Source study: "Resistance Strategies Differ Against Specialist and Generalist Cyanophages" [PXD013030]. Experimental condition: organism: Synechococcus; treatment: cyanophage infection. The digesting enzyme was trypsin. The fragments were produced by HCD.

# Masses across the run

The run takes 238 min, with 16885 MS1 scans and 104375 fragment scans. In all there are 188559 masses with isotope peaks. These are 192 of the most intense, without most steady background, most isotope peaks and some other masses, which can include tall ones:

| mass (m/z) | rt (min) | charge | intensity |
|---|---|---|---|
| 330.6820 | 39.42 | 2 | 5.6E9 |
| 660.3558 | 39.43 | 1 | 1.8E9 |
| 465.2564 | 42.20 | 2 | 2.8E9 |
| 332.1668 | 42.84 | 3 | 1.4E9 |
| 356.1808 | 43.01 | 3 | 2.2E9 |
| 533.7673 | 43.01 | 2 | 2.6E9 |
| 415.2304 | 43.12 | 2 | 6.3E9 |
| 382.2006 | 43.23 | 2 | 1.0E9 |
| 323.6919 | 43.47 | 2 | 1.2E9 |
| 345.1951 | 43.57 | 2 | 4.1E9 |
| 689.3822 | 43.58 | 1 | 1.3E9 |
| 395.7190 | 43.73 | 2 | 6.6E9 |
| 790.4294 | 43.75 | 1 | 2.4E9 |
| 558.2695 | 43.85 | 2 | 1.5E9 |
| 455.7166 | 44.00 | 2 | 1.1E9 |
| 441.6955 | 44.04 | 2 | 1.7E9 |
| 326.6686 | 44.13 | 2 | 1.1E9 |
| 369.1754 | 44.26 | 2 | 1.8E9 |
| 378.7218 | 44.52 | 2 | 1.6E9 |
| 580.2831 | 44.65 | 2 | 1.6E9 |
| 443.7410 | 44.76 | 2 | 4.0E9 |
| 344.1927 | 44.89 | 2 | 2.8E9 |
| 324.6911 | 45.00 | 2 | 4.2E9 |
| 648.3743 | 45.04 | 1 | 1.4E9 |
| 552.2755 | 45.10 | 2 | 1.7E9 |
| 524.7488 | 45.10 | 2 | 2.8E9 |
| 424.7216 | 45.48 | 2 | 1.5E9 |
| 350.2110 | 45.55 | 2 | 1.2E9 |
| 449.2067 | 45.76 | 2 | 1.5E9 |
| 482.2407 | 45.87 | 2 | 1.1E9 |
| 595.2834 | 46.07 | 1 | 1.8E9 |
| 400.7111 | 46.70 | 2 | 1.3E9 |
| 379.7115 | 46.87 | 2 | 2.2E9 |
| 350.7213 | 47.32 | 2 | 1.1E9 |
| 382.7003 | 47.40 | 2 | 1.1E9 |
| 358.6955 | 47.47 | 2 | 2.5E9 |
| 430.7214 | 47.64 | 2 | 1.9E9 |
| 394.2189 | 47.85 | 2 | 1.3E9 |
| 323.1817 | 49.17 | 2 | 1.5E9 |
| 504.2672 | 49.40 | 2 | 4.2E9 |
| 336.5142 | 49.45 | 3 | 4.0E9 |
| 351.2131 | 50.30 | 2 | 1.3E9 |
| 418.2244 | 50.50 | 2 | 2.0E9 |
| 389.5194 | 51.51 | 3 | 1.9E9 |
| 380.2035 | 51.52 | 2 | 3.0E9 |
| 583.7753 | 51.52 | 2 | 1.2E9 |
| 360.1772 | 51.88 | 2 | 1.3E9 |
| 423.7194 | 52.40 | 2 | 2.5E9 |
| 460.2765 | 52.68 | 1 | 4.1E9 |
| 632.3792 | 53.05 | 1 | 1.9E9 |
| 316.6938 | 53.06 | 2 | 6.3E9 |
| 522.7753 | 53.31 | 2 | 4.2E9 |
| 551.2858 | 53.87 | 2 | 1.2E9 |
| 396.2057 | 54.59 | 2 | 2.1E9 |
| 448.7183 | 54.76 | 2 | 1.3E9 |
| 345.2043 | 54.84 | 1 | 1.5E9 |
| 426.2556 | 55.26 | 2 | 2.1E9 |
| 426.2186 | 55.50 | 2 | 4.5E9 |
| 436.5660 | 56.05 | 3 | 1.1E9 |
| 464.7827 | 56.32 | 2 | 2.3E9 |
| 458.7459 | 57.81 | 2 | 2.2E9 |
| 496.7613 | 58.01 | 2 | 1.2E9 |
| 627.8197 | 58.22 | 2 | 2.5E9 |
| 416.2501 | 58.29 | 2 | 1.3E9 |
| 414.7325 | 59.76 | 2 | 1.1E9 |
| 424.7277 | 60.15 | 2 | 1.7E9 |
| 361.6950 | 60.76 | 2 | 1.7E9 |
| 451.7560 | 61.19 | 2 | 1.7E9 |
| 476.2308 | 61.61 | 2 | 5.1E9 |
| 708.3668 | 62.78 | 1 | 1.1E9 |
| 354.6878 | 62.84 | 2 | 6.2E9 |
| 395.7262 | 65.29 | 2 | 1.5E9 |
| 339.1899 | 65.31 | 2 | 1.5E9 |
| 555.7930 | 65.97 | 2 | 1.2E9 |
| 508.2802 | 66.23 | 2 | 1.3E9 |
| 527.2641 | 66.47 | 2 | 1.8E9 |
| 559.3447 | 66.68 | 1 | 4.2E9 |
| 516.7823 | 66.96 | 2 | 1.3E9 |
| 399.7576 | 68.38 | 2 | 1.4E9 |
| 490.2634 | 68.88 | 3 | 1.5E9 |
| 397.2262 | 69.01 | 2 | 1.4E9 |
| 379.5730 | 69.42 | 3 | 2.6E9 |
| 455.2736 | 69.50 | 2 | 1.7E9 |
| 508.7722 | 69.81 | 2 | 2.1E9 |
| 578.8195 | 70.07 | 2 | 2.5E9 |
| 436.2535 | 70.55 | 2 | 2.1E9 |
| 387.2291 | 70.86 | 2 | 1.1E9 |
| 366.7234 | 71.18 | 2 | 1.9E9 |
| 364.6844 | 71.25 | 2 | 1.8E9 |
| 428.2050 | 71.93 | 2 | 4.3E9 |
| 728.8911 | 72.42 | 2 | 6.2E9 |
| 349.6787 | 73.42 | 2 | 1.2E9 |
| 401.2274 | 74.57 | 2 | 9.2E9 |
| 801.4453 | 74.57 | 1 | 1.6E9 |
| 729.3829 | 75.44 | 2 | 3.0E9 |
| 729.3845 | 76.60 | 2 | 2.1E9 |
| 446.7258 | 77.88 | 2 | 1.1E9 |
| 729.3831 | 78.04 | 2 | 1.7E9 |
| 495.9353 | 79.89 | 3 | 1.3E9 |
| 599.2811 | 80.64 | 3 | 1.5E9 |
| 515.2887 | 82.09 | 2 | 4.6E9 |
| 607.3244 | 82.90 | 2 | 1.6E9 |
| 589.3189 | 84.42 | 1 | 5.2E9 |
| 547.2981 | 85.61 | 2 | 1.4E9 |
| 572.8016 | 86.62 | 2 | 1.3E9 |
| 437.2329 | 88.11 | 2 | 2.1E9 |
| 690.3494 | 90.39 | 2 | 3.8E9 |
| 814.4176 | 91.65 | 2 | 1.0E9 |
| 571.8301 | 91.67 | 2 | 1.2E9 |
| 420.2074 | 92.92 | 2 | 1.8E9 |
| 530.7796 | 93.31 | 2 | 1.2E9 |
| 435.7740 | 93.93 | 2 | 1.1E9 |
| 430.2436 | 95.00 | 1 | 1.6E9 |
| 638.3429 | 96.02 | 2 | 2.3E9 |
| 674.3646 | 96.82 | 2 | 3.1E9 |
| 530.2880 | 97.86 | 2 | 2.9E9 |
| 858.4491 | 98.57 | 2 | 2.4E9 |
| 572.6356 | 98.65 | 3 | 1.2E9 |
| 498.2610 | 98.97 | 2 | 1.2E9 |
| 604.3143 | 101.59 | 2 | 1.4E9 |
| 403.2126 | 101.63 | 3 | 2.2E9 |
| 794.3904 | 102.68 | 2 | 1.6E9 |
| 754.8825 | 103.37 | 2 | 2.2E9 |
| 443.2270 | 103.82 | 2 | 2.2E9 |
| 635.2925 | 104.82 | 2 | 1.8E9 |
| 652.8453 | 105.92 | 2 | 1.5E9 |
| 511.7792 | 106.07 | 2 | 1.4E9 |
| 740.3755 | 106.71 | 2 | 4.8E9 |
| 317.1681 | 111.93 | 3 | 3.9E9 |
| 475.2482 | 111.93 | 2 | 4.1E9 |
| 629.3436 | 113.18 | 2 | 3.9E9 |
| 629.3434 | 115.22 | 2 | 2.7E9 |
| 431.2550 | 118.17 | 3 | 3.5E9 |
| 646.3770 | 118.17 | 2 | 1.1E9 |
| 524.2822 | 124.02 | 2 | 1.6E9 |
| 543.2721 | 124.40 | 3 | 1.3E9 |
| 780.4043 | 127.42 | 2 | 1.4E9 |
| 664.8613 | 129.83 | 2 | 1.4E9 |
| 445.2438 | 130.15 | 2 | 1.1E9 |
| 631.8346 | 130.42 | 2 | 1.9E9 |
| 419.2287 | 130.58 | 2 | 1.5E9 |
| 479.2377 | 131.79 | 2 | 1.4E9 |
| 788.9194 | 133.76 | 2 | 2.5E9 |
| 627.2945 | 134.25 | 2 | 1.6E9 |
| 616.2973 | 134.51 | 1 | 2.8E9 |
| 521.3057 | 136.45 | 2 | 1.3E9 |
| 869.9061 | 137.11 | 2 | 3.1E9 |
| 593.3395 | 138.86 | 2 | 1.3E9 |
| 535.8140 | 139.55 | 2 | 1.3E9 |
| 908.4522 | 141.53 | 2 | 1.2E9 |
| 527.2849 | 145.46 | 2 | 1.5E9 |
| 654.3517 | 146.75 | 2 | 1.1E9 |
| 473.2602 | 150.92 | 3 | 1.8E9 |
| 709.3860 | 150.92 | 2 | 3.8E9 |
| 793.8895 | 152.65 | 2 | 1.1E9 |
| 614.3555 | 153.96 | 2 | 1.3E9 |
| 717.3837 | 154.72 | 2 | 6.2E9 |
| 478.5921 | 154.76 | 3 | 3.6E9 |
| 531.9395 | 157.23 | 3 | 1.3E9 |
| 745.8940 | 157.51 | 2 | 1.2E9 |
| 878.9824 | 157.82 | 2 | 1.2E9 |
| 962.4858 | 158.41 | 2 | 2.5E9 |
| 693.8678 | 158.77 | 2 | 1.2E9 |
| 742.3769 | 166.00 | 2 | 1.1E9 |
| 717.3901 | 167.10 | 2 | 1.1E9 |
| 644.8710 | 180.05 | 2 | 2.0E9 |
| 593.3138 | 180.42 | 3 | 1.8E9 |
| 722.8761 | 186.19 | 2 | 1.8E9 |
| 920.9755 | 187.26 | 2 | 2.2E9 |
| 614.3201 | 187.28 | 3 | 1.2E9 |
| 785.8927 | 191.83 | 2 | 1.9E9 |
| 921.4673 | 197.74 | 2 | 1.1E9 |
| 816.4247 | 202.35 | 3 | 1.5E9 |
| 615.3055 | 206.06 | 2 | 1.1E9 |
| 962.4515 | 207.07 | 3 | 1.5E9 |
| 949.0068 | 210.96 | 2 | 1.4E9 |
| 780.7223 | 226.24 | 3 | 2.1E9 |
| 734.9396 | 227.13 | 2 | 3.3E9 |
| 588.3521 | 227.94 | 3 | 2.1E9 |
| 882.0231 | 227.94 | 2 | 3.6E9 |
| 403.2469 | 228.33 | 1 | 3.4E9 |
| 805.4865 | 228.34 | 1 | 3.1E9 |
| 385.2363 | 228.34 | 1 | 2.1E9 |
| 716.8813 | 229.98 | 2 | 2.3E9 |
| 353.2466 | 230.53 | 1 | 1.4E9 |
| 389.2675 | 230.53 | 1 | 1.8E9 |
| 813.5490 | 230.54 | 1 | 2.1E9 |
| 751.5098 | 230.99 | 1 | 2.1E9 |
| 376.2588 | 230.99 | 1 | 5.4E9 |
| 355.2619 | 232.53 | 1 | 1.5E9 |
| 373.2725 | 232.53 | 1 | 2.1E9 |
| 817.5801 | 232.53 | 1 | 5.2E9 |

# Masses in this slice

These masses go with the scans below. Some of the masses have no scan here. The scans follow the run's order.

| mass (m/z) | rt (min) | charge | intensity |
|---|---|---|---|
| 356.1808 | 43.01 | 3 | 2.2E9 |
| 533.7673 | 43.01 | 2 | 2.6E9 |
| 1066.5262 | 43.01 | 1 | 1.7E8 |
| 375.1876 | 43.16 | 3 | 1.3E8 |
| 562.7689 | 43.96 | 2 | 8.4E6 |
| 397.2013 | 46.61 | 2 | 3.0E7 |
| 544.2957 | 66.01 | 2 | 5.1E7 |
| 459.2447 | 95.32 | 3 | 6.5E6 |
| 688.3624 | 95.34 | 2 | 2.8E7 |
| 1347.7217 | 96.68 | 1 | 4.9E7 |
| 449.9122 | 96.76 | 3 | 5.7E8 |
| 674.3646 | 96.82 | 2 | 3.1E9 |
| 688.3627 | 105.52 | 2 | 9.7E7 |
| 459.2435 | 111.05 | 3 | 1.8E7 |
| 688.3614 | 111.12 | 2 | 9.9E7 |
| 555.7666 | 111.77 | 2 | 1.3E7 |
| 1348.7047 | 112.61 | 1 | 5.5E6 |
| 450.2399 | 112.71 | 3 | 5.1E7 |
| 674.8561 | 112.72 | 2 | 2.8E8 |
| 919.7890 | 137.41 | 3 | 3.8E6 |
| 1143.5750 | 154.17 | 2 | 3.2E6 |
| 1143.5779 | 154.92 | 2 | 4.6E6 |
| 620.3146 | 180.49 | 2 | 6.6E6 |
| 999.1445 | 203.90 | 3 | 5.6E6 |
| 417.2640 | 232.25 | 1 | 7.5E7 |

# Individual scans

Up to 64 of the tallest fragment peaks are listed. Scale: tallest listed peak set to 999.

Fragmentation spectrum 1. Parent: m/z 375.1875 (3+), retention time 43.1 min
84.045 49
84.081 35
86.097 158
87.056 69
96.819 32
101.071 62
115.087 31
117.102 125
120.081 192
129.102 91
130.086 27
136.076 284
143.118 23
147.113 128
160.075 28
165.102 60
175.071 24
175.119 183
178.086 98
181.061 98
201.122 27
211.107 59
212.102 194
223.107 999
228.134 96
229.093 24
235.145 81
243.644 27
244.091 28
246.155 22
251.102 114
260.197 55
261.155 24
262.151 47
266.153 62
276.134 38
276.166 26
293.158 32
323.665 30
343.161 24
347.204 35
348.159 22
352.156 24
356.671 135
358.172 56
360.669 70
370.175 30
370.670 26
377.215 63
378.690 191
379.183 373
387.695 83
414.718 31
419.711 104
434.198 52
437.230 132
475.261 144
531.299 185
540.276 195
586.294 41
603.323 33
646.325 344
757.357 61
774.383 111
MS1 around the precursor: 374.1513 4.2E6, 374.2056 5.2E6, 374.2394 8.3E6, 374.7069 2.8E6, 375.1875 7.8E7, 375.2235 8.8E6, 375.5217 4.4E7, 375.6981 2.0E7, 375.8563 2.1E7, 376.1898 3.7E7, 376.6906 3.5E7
First choice: SYVQDGNK[+57.0215]R
Confidence: favoured
Assignments: 84.05 -> imm(Q-NH3), 87.06 -> imm(N), 101.07 -> imm(Q), 136.08 -> imm(Y), 175.12 -> y1, 223.11 -> a2, 228.13 -> internal VQ, 244.09 -> internal QD, 251.10 -> b2, 266.15 -> y4++, 323.67 -> y5++, 343.16 -> internal VQD, 378.69 -> y6-H2O++, 379.18 -> y6-NH3++, 387.70 -> y6++, 437.23 -> y7++, 531.30 -> y4, 646.33 -> y5, 757.36 -> y6-NH3, 774.38 -> y6

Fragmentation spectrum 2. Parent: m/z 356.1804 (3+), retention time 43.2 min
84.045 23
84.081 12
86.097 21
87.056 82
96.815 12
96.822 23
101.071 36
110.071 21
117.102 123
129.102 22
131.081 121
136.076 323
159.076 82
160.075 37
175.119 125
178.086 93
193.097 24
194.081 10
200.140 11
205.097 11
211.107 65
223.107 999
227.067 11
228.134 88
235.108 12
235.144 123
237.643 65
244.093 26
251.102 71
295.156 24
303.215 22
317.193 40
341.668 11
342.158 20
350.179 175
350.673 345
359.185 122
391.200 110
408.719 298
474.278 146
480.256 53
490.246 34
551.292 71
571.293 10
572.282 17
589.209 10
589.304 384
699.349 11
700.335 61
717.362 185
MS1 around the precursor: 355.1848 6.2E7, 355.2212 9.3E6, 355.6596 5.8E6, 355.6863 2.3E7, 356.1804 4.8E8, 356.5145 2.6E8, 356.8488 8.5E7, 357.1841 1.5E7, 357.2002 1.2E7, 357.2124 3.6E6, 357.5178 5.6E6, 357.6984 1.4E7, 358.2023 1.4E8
First choice: SYVQDGNKR
Confidence: secure
Assignments: 84.05 -> imm(Q-NH3), 84.08 -> imm(K-NH3), 87.06 -> imm(N), 101.07 -> imm(Q), 136.08 -> imm(Y), 175.12 -> y1, 200.14 -> internal VQ-CO, 223.11 -> a2, 228.13 -> internal VQ, 237.64 -> y4++, 244.09 -> internal QD, 251.10 -> b2, 295.16 -> y5++, 303.22 -> y2, 350.18 -> p-H2O+++, 350.67 -> y6-NH3++, 359.19 -> y6++, 391.20 -> internal YVQ, 408.72 -> y7++, 474.28 -> y4, 490.25 -> y8++, 571.29 -> y5-H2O, 572.28 -> y5-NH3, 589.30 -> y5, 699.35 -> y6-H2O, 700.34 -> y6-NH3, 717.36 -> y6

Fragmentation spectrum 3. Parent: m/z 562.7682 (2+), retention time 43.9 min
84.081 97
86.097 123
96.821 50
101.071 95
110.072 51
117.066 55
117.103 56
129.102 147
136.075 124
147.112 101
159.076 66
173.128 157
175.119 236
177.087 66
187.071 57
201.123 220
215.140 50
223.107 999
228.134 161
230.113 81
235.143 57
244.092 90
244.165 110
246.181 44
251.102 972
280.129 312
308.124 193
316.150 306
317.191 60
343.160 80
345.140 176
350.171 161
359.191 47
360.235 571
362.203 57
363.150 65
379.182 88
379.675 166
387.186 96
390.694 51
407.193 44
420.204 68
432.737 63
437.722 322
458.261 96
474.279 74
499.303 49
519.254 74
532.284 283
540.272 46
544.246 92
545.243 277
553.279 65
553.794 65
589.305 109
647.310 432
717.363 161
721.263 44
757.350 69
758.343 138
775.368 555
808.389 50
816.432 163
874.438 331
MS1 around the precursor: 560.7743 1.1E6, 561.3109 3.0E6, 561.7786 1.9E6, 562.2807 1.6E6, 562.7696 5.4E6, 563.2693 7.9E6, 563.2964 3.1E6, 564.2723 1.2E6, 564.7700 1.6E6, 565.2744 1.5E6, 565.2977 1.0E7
Relative to scan 2, the neutral mass is about 58.00 Da heavier. Shared peaks include scan 2's b2 and y1. Shifted by that mass, divided by the ion's charge: that scan's y4 to 532.28, y5 to 647.31, y6 to 775.37, y7++ to 437.72, y8++ to 519.25.
First choice: SYVQDGNK[+58.0055]R
Confidence: favoured
Assignments: 101.07 -> imm(Q), 136.08 -> imm(Y), 175.12 -> y1, 223.11 -> a2, 228.13 -> internal VQ, 244.09 -> internal QD, 251.10 -> b2, 343.16 -> internal VQD, 350.17 -> b3, 379.18 -> y6-H2O++, 379.68 -> y6-NH3++, 437.72 -> y7++, 519.25 -> y8++, 532.28 -> y4, 647.31 -> y5, 758.34 -> y6-NH3, 775.37 -> y6, 874.44 -> y7

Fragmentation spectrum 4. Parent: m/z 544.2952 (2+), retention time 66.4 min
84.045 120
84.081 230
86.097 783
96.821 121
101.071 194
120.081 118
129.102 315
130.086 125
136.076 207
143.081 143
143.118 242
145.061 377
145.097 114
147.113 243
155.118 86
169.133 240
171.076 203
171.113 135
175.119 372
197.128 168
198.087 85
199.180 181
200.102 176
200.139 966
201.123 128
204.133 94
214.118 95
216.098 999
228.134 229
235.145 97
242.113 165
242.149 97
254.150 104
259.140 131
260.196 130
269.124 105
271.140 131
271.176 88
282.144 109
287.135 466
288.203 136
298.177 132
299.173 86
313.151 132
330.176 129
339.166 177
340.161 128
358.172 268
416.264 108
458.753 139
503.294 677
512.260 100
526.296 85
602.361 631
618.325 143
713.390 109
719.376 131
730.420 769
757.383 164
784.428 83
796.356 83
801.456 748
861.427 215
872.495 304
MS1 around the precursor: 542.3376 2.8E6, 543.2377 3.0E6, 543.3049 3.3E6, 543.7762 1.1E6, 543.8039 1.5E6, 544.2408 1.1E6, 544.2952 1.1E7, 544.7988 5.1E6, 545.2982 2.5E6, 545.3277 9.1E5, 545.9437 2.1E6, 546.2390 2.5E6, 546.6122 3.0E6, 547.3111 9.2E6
First choice: SGAAAQVSQLR
Confidence: secure
Assignments: 84.05 -> imm(Q-NH3), 86.10 -> imm(L/I), 101.07 -> imm(Q), 143.08 -> internal AA, 145.06 -> b2, 175.12 -> y1, 198.09 -> b3-H2O, 200.10 -> internal AQ, 200.14 -> internal QV-CO, 214.12 -> internal AAA, 216.10 -> b3, 228.13 -> internal QV, 242.15 -> internal QL, 259.14 -> a4, 269.12 -> b4-H2O, 271.14 -> internal AAQ, 271.18 -> y2-NH3, 287.14 -> b4, 288.20 -> y2, 299.17 -> internal AQV, 330.18 -> a5, 340.16 -> b5-H2O, 358.17 -> b5, 416.26 -> y3, 503.29 -> y4, 602.36 -> y5, 713.39 -> y6-NH3, 730.42 -> y6, 784.43 -> y7-NH3, 801.46 -> y7, 872.50 -> y8

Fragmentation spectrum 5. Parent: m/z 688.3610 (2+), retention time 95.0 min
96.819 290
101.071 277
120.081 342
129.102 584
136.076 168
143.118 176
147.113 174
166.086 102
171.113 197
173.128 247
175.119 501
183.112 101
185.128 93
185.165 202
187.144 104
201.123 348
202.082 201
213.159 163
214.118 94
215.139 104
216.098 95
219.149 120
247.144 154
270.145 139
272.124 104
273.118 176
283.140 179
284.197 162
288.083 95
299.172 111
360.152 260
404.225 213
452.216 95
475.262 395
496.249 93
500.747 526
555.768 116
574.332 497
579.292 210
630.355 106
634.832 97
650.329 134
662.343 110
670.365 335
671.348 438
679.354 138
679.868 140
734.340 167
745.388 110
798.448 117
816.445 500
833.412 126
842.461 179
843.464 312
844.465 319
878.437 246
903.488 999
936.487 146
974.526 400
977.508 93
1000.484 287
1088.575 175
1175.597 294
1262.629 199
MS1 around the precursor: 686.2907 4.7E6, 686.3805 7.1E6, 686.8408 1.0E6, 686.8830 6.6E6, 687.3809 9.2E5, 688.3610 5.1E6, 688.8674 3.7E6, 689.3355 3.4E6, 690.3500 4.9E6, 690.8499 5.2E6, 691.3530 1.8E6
First choice: ISSNAST[+27.9949]IVASAAR
Confidence: probable
Assignments: 173.13 -> a2, 175.12 -> y1, 183.11 -> b2-H2O, 201.12 -> b2, 270.15 -> b3-H2O, 273.12 -> internal SNA, 284.20 -> internal IVA, 360.15 -> internal SSNA, 404.23 -> y4, 475.26 -> y5, 574.33 -> y6, 679.35 -> p-H2O++, 798.45 -> y8-H2O, 903.49 -> y9, 974.53 -> y10, 1088.58 -> y11, 1175.60 -> y12, 1262.63 -> y13

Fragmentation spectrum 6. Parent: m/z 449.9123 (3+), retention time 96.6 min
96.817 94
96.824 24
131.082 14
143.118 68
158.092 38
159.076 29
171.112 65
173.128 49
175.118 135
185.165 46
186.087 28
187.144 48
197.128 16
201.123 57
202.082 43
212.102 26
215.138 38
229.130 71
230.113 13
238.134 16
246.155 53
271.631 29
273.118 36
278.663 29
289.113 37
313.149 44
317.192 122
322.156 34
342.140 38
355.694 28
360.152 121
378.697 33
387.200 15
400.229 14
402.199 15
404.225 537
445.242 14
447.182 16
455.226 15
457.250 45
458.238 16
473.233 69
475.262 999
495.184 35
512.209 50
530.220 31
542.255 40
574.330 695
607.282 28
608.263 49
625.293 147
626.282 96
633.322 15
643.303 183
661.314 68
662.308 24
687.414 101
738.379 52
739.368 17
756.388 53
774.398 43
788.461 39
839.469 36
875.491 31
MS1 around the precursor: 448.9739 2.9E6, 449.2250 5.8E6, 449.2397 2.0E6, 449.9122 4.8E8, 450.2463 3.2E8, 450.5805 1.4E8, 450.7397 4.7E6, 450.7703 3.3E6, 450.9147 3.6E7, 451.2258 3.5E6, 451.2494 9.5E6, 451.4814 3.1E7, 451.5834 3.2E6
Compared with scan 5, this peptide measures about 27.99 Da lighter. Recurring here: that scan's b2, y1, y4, y5 and y6. Moved by the same mass: that scan's y9 to 875.49.
First choice: ISSNASTIVASAAR
Confidence: secure
Assignments: 131.08 -> internal AS-CO, 143.12 -> internal VA-CO, 158.09 -> y1-NH3, 159.08 -> internal AS, 171.11 -> internal VA, 173.13 -> a2, 175.12 -> y1, 186.09 -> internal NA, 187.14 -> internal TI-CO, 197.13 -> internal TI-H2O, 201.12 -> b2, 202.08 -> internal SN, 212.10 -> internal ASA-H2O, 215.14 -> internal TI, 229.13 -> y2-NH3, 230.11 -> internal ASA, 238.13 -> y5++, 246.16 -> y2, 273.12 -> internal SNA, 278.66 -> y6-H2O++, 289.11 -> internal SSN, 317.19 -> y3, 360.15 -> internal SSNA, 387.20 -> y4-NH3, 402.20 -> b4, 404.23 -> y4, 445.24 -> a5, 455.23 -> b5-H2O, 457.25 -> y5-H2O, 458.24 -> y5-NH3, 473.23 -> b5, 475.26 -> y5, 542.26 -> b6-H2O, 574.33 -> y6, 633.32 -> a7, 643.30 -> b7-H2O, 661.31 -> b7, 687.41 -> y7, 756.39 -> b8-H2O, 774.40 -> b8, 788.46 -> y8, 875.49 -> y9

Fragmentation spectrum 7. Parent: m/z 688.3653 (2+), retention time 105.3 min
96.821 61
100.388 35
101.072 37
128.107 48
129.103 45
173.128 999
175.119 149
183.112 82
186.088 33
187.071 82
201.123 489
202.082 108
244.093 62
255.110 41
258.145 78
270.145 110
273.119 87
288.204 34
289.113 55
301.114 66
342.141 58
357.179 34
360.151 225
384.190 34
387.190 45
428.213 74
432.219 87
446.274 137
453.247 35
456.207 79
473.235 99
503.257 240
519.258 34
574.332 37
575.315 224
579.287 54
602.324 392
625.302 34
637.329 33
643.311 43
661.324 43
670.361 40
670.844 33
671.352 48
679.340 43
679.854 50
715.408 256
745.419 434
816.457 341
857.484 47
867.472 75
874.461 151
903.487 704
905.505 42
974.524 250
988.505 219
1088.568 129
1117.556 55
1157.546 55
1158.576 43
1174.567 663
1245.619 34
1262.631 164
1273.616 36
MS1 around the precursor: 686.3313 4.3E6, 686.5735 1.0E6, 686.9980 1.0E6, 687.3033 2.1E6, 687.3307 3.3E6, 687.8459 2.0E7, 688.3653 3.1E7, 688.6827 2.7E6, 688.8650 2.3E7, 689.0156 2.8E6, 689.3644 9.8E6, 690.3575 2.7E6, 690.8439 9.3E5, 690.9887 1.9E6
The same precursor as scan 5, but 10 min later. A modification may sit on another residue here, which would move the fragments between the two sites. The peaks in common include scan 5's b2, y1, y9, y10, y11 and y13.
First choice: ISSNASTIVAS[+27.9949]AAR
Confidence: probable
Assignments: 173.13 -> a2, 175.12 -> y1, 183.11 -> b2-H2O, 186.09 -> internal NA, 187.07 -> internal AS[+27.9949], 201.12 -> b2, 202.08 -> internal SN, 255.11 -> internal SNA-H2O, 270.15 -> b3-H2O, 273.12 -> internal SNA, 289.11 -> internal SSN, 357.18 -> internal VAS[+27.9949]A, 360.15 -> internal SSNA, 384.19 -> b4-H2O, 432.22 -> y4, 456.21 -> b5-NH3, 473.24 -> b5, 503.26 -> y5, 602.32 -> y6, 679.85 -> p-NH3++, 715.41 -> y7, 816.46 -> y8, 903.49 -> y9, 974.52 -> y10, 1088.57 -> y11, 1158.58 -> y12-NH3, 1262.63 -> y13

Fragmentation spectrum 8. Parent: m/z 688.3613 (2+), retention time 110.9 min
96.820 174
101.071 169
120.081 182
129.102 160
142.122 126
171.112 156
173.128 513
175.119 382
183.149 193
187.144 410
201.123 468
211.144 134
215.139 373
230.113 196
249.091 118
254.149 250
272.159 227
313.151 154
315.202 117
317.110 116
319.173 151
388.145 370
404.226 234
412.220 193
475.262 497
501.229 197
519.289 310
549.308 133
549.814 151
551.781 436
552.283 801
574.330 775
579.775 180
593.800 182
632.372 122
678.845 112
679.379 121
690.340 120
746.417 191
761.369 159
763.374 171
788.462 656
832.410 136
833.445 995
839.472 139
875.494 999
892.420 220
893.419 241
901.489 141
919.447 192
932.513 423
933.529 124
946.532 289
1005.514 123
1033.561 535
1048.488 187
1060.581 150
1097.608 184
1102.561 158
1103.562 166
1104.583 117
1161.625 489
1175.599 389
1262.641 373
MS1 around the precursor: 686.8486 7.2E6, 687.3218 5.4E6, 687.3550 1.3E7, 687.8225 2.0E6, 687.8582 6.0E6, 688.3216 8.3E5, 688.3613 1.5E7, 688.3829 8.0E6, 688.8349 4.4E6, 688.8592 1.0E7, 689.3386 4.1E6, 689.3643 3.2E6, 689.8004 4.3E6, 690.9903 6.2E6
The same precursor as scan 5, but 16 min later. A modification may sit on another residue here, which would move the fragments between the two sites. Shared peaks include scan 5's b2, y1, y4, y5, y6, y12 and y13.
First choice: ISS[+27.9949]NASTIVASAAR
Confidence: probable
Assignments: 173.13 -> a2, 175.12 -> y1, 201.12 -> b2, 230.11 -> internal ASA, 317.11 -> internal SS[+27.9949]N, 388.15 -> internal SS[+27.9949]NA, 404.23 -> y4, 475.26 -> y5, 501.23 -> b5, 574.33 -> y6, 788.46 -> y8, 875.49 -> y9, 946.53 -> y10, 1060.58 -> y11, 1175.60 -> y12, 1262.64 -> y13

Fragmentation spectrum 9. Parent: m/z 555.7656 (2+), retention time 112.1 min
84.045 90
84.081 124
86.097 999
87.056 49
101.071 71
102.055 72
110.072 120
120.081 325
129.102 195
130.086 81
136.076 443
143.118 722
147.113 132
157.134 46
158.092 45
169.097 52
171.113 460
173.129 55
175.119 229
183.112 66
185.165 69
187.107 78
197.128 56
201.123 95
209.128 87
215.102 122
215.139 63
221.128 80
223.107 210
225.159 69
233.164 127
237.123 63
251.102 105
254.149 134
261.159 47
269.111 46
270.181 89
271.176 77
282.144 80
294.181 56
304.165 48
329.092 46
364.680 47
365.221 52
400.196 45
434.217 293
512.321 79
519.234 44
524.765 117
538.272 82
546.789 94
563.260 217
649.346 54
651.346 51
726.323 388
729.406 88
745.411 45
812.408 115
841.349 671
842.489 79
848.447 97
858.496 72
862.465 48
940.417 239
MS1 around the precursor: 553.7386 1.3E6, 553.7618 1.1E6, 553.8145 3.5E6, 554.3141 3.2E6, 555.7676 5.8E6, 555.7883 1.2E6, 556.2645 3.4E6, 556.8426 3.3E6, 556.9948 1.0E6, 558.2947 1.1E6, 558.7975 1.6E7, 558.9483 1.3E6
First choice: GLVDYEGAMR
Confidence: secure
Assignments: 84.05 -> imm(E-H2O), 86.10 -> imm(L/I), 102.06 -> imm(E), 136.08 -> imm(Y), 143.12 -> a2, 158.09 -> y1-NH3, 171.11 -> b2, 175.12 -> y1, 187.11 -> internal VD-CO, 215.10 -> internal VD, 270.18 -> b3, 434.22 -> y4, 563.26 -> y5, 726.32 -> y6, 841.35 -> y7, 940.42 -> y8

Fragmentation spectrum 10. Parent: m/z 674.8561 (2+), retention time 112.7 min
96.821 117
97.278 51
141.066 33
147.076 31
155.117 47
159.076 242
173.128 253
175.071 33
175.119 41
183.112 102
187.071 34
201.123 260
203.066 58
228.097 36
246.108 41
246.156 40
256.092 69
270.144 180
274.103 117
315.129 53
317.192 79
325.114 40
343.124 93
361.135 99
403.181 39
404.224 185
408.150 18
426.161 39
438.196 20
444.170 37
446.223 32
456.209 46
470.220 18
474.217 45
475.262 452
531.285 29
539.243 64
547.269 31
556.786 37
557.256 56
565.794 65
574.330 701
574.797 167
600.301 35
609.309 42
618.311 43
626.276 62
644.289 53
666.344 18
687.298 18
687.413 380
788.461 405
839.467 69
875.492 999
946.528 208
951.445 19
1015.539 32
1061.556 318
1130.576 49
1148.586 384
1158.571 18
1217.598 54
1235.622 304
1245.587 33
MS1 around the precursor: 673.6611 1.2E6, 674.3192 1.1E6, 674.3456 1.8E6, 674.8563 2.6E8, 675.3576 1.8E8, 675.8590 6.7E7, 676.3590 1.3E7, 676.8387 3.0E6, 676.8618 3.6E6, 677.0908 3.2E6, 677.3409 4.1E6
Against scan 6, the neutral mass is about 0.98 Da heavier. Recurring here: scan 6's y2, y3, y4, y5, y6, y7, y8 and y9. Shifted by that mass: that scan's b4 to 403.18, b5 to 474.22.
First choice: ISSN[+0.9840]ASTIVASAAR
Confidence: secure
Assignments: 141.07 -> internal AS-H2O, 147.08 -> internal SS-CO, 159.08 -> internal AS, 173.13 -> a2, 175.07 -> internal SS, 175.12 -> y1, 183.11 -> b2-H2O, 187.07 -> internal N[+0.9840]A, 201.12 -> b2, 203.07 -> internal SN[+0.9840], 246.16 -> y2, 256.09 -> internal SN[+0.9840]A-H2O, 270.14 -> b3-H2O, 274.10 -> internal SN[+0.9840]A, 317.19 -> y3, 361.14 -> internal SSN[+0.9840]A, 403.18 -> b4, 404.22 -> y4, 446.22 -> a5, 456.21 -> b5-H2O, 474.22 -> b5, 475.26 -> y5, 531.29 -> y11++, 565.79 -> y12-H2O++, 574.33 -> y6, 574.80 -> y12++, 609.31 -> y13-H2O++, 618.31 -> y13++, 644.29 -> b7-H2O, 666.34 -> p-NH3++, 687.41 -> y7, 788.46 -> y8, 875.49 -> y9, 946.53 -> y10, 1061.56 -> y11, 1130.58 -> y12-H2O, 1148.59 -> y12, 1235.62 -> y13

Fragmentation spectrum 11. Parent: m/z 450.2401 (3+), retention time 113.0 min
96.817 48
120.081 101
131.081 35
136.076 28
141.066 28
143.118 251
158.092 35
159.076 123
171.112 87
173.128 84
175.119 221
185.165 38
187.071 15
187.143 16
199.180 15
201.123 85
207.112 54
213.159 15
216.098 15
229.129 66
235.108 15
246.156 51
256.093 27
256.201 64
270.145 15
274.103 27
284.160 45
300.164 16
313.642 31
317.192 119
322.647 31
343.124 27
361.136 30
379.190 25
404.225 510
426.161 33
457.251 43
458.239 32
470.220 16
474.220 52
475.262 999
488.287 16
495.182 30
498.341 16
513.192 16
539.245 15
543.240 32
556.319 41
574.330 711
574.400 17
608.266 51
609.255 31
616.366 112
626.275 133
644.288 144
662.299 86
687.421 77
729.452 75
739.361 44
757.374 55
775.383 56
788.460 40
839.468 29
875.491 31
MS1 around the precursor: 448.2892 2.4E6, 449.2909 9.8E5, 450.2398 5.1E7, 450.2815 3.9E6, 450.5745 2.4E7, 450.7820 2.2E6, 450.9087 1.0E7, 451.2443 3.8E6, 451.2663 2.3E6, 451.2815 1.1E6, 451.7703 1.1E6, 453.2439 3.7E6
Same neutral mass as scan 10, in a different charge state and at about the same time. Recurring here: scan 10's y2, y3, y4, y5, y6, y7, y8 and y9.
First choice: ISSN[+0.9840]ASTIVASAAR
Confidence: secure
Assignments: 131.08 -> internal AS-CO, 141.07 -> internal AS-H2O, 143.12 -> internal VA-CO, 158.09 -> y1-NH3, 159.08 -> internal AS, 171.11 -> internal VA, 173.13 -> a2, 175.12 -> y1, 185.17 -> internal IV-CO, 187.07 -> internal N[+0.9840]A, 201.12 -> b2, 213.16 -> internal IV, 229.13 -> y2-NH3, 246.16 -> y2, 256.09 -> internal SN[+0.9840]A-H2O, 270.15 -> b3-H2O, 274.10 -> internal SN[+0.9840]A, 300.16 -> y3-NH3, 317.19 -> y3, 361.14 -> internal SSN[+0.9840]A, 404.23 -> y4, 457.25 -> y5-H2O, 458.24 -> y5-NH3, 474.22 -> b5, 475.26 -> y5, 543.24 -> b6-H2O, 556.32 -> y6-H2O, 574.33 -> y6, 644.29 -> b7-H2O, 662.30 -> b7, 687.42 -> y7, 757.37 -> b8-H2O, 775.38 -> b8, 788.46 -> y8, 875.49 -> y9

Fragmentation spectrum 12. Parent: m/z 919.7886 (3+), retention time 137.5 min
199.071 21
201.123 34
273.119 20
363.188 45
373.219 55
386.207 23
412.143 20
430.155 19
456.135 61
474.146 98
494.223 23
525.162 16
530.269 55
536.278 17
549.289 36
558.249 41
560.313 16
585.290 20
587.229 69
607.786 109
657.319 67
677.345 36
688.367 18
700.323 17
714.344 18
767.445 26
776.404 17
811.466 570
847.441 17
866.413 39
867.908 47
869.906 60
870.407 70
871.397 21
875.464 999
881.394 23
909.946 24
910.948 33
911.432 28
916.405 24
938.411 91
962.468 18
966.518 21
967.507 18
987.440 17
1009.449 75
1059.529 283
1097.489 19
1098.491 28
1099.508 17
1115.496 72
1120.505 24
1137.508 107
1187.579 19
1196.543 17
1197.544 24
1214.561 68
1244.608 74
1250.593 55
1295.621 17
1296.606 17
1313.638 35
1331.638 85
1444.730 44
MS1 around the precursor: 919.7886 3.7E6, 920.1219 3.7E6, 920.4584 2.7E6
First choice: VSIANDNSDAQVVISGQPDAVQSVSEK
Confidence: secure
Assignments: 273.12 -> internal SGQ, 363.19 -> y3, 530.27 -> y10++, 549.29 -> y5, 585.29 -> y11-H2O++, 657.32 -> y13-H2O++, 677.35 -> y6, 714.34 -> b7, 776.40 -> y7, 847.44 -> y8, 916.41 -> b9, 962.47 -> y9, 987.44 -> b10, 1059.53 -> y10, 1097.49 -> b11-H2O, 1098.49 -> b11-NH3, 1115.50 -> b11, 1187.58 -> y11, 1196.54 -> b12-H2O, 1197.54 -> b12-NH3, 1214.56 -> b12, 1244.61 -> y12, 1295.62 -> b13-H2O, 1296.61 -> b13-NH3, 1313.64 -> b13, 1331.64 -> y13, 1444.73 -> y14

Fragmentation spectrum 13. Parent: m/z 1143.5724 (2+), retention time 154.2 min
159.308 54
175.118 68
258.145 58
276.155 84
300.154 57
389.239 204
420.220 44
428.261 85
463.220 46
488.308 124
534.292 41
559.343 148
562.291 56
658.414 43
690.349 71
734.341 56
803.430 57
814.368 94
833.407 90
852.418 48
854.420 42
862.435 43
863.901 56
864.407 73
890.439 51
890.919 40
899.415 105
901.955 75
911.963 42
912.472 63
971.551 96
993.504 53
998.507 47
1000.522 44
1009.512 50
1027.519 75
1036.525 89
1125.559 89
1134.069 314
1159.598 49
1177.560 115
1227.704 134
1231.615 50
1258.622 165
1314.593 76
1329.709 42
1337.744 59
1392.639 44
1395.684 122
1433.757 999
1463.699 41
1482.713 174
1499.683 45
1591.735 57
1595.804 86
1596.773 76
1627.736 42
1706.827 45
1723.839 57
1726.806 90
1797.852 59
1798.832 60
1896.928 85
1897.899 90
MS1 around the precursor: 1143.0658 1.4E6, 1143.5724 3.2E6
First choice: EGIYVQLSHN[+0.9840]GDGQQVAVLEK via the M+1 peak
Confidence: probable
Assignments: 258.15 -> y2-H2O, 276.16 -> y2, 300.15 -> b3, 389.24 -> y3, 463.22 -> b4, 488.31 -> y4, 534.29 -> a5, 559.34 -> y5, 562.29 -> b5, 658.41 -> y6, 690.35 -> b6, 803.43 -> b7, 814.37 -> b15++, 862.44 -> y16++, 863.90 -> b16++, 864.41 -> b16++ isotope, 890.92 -> b17-NH3++, 899.42 -> b17++, 911.96 -> y17++, 912.47 -> y17++ isotope, 971.55 -> y9, 993.50 -> y18++, 1009.51 -> b9-H2O, 1027.52 -> b9, 1134.07 -> p-H2O++, 1258.62 -> y12, 1314.59 -> b12, 1395.68 -> y13, 1482.71 -> y14, 1499.68 -> b14, 1595.80 -> y15, 1627.74 -> b15, 1706.83 -> y16-NH3, 1723.84 -> y16, 1726.81 -> b16, 1797.85 -> b17, 1896.93 -> b18

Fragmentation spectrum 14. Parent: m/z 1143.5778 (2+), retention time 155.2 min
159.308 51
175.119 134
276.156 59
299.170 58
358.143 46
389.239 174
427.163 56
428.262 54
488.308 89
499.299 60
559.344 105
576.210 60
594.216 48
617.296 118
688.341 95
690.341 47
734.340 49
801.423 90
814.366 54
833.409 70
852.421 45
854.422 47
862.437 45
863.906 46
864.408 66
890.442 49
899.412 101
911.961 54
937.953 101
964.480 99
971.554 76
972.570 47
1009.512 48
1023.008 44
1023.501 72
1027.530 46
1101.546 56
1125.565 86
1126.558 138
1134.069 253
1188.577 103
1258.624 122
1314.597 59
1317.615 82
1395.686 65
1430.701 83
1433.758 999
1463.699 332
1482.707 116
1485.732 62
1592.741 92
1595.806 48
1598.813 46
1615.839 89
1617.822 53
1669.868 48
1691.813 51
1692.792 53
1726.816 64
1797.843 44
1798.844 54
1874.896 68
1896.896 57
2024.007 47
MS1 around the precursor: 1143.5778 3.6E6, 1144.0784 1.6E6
First choice: EGIYVQLSHN[+0.9840]GDGQQVAVLEK via the M+1 peak
Confidence: probable
Assignments: 276.16 -> y2, 299.17 -> internal QVA, 389.24 -> y3, 488.31 -> y4, 559.34 -> y5, 690.34 -> b6, 814.37 -> b15++, 862.44 -> y16++, 863.91 -> b16++, 864.41 -> b16++ isotope, 899.41 -> b17++, 911.96 -> y17++, 971.55 -> y9, 1009.51 -> b9-H2O, 1027.53 -> b9, 1126.56 -> y11-NH3, 1134.07 -> p-H2O++, 1258.62 -> y12, 1314.60 -> b12, 1395.69 -> y13, 1482.71 -> y14, 1595.81 -> y15, 1726.82 -> b16, 1797.84 -> b17, 1798.84 -> b17 isotope, 1896.90 -> b18

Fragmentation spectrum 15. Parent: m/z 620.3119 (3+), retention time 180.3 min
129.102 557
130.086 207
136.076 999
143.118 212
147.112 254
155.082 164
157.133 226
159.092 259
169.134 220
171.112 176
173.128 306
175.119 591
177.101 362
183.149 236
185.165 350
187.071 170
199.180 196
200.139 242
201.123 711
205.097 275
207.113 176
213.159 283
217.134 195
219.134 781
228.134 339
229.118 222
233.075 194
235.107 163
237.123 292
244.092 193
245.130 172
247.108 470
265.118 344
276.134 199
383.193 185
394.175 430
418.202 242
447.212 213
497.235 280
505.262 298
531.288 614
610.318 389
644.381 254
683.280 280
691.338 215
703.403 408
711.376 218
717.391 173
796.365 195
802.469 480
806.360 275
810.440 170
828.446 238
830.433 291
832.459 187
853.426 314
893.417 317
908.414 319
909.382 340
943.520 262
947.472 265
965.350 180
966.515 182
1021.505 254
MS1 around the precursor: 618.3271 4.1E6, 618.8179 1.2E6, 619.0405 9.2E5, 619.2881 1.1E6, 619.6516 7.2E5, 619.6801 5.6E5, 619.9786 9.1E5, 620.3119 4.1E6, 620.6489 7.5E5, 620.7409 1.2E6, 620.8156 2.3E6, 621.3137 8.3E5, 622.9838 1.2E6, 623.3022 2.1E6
First choice: DLSLVHGMIPLGSC[+57.0215]TMK
Confidence: probable
Assignments: 129.10 -> y1-H2O, 130.09 -> y1-NH3, 147.11 -> y1, 201.12 -> a2, 229.12 -> b2, 447.21 -> y8++, 683.28 -> y6, 796.37 -> y7, 853.43 -> b8, 893.42 -> y8, 966.52 -> b9

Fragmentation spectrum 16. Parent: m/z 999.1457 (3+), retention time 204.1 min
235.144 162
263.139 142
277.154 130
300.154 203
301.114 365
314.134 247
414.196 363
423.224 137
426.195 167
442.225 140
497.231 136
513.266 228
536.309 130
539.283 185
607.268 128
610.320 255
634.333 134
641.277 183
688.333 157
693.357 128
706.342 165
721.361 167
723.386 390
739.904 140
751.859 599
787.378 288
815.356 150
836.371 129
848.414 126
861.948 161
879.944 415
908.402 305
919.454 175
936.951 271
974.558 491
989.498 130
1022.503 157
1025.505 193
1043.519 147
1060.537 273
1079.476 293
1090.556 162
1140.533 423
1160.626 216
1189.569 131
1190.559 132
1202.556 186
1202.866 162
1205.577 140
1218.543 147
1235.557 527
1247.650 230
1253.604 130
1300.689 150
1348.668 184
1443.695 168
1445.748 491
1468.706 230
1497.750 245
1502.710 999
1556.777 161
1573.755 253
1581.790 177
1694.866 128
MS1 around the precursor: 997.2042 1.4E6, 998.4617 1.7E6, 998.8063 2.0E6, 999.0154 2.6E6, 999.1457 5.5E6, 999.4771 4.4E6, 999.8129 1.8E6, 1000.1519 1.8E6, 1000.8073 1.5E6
First choice: YVASADVSDPETPTDPTSGEPLEVLFEK via the M+2 peak
Confidence: probable
Assignments: 235.14 -> a2, 263.14 -> b2, 300.15 -> internal TPT, 314.13 -> internal PTD, 423.22 -> y3, 536.31 -> y4, 607.27 -> b6, 641.28 -> internal PETPTD, 688.33 -> b7-H2O, 706.34 -> b7, 723.39 -> y13++, 879.94 -> y16++, 908.40 -> b9, 974.56 -> y8, 1043.52 -> y19++, 1160.63 -> y10, 1235.56 -> b12, 1247.65 -> y11, 1445.75 -> y13

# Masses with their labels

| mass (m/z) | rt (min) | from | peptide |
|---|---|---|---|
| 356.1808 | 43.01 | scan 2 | SYVQDGNKR |
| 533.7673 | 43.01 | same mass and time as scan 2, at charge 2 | SYVQDGNKR |
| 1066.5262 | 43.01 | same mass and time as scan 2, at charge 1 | SYVQDGNKR |
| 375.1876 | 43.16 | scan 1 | SYVQDGNK[+57.0215]R (uncertain) |
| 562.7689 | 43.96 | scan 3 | SYVQDGNK[+58.0055]R (uncertain) |
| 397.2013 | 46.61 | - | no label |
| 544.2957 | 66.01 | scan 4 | SGAAAQVSQLR |
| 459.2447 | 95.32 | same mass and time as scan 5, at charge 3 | ISSNAST[+27.9949]IVASAAR |
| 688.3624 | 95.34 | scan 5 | ISSNAST[+27.9949]IVASAAR |
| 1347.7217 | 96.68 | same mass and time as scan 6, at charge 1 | ISSNASTIVASAAR |
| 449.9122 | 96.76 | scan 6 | ISSNASTIVASAAR |
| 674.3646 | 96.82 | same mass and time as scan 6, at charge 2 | ISSNASTIVASAAR |
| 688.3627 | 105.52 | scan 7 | ISSNASTIVAS[+27.9949]AAR |
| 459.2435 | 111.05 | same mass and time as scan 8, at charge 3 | ISS[+27.9949]NASTIVASAAR |
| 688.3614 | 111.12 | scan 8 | ISS[+27.9949]NASTIVASAAR |
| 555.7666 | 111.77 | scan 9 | GLVDYEGAMR |
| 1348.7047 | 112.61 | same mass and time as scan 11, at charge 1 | ISSN[+0.9840]ASTIVASAAR |
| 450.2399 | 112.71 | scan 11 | ISSN[+0.9840]ASTIVASAAR |
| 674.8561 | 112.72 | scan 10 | ISSN[+0.9840]ASTIVASAAR |
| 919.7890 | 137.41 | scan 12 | VSIANDNSDAQVVISGQPDAVQSVSEK |
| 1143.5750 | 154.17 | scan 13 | EGIYVQLSHN[+0.9840]GDGQQVAVLEK via the M+1 peak |
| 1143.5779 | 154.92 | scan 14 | EGIYVQLSHN[+0.9840]GDGQQVAVLEK via the M+1 peak |
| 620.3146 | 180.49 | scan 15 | DLSLVHGMIPLGSC[+57.0215]TMK |
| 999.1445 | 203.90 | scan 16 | YVASADVSDPETPTDPTSGEPLEVLFEK via the M+2 peak |
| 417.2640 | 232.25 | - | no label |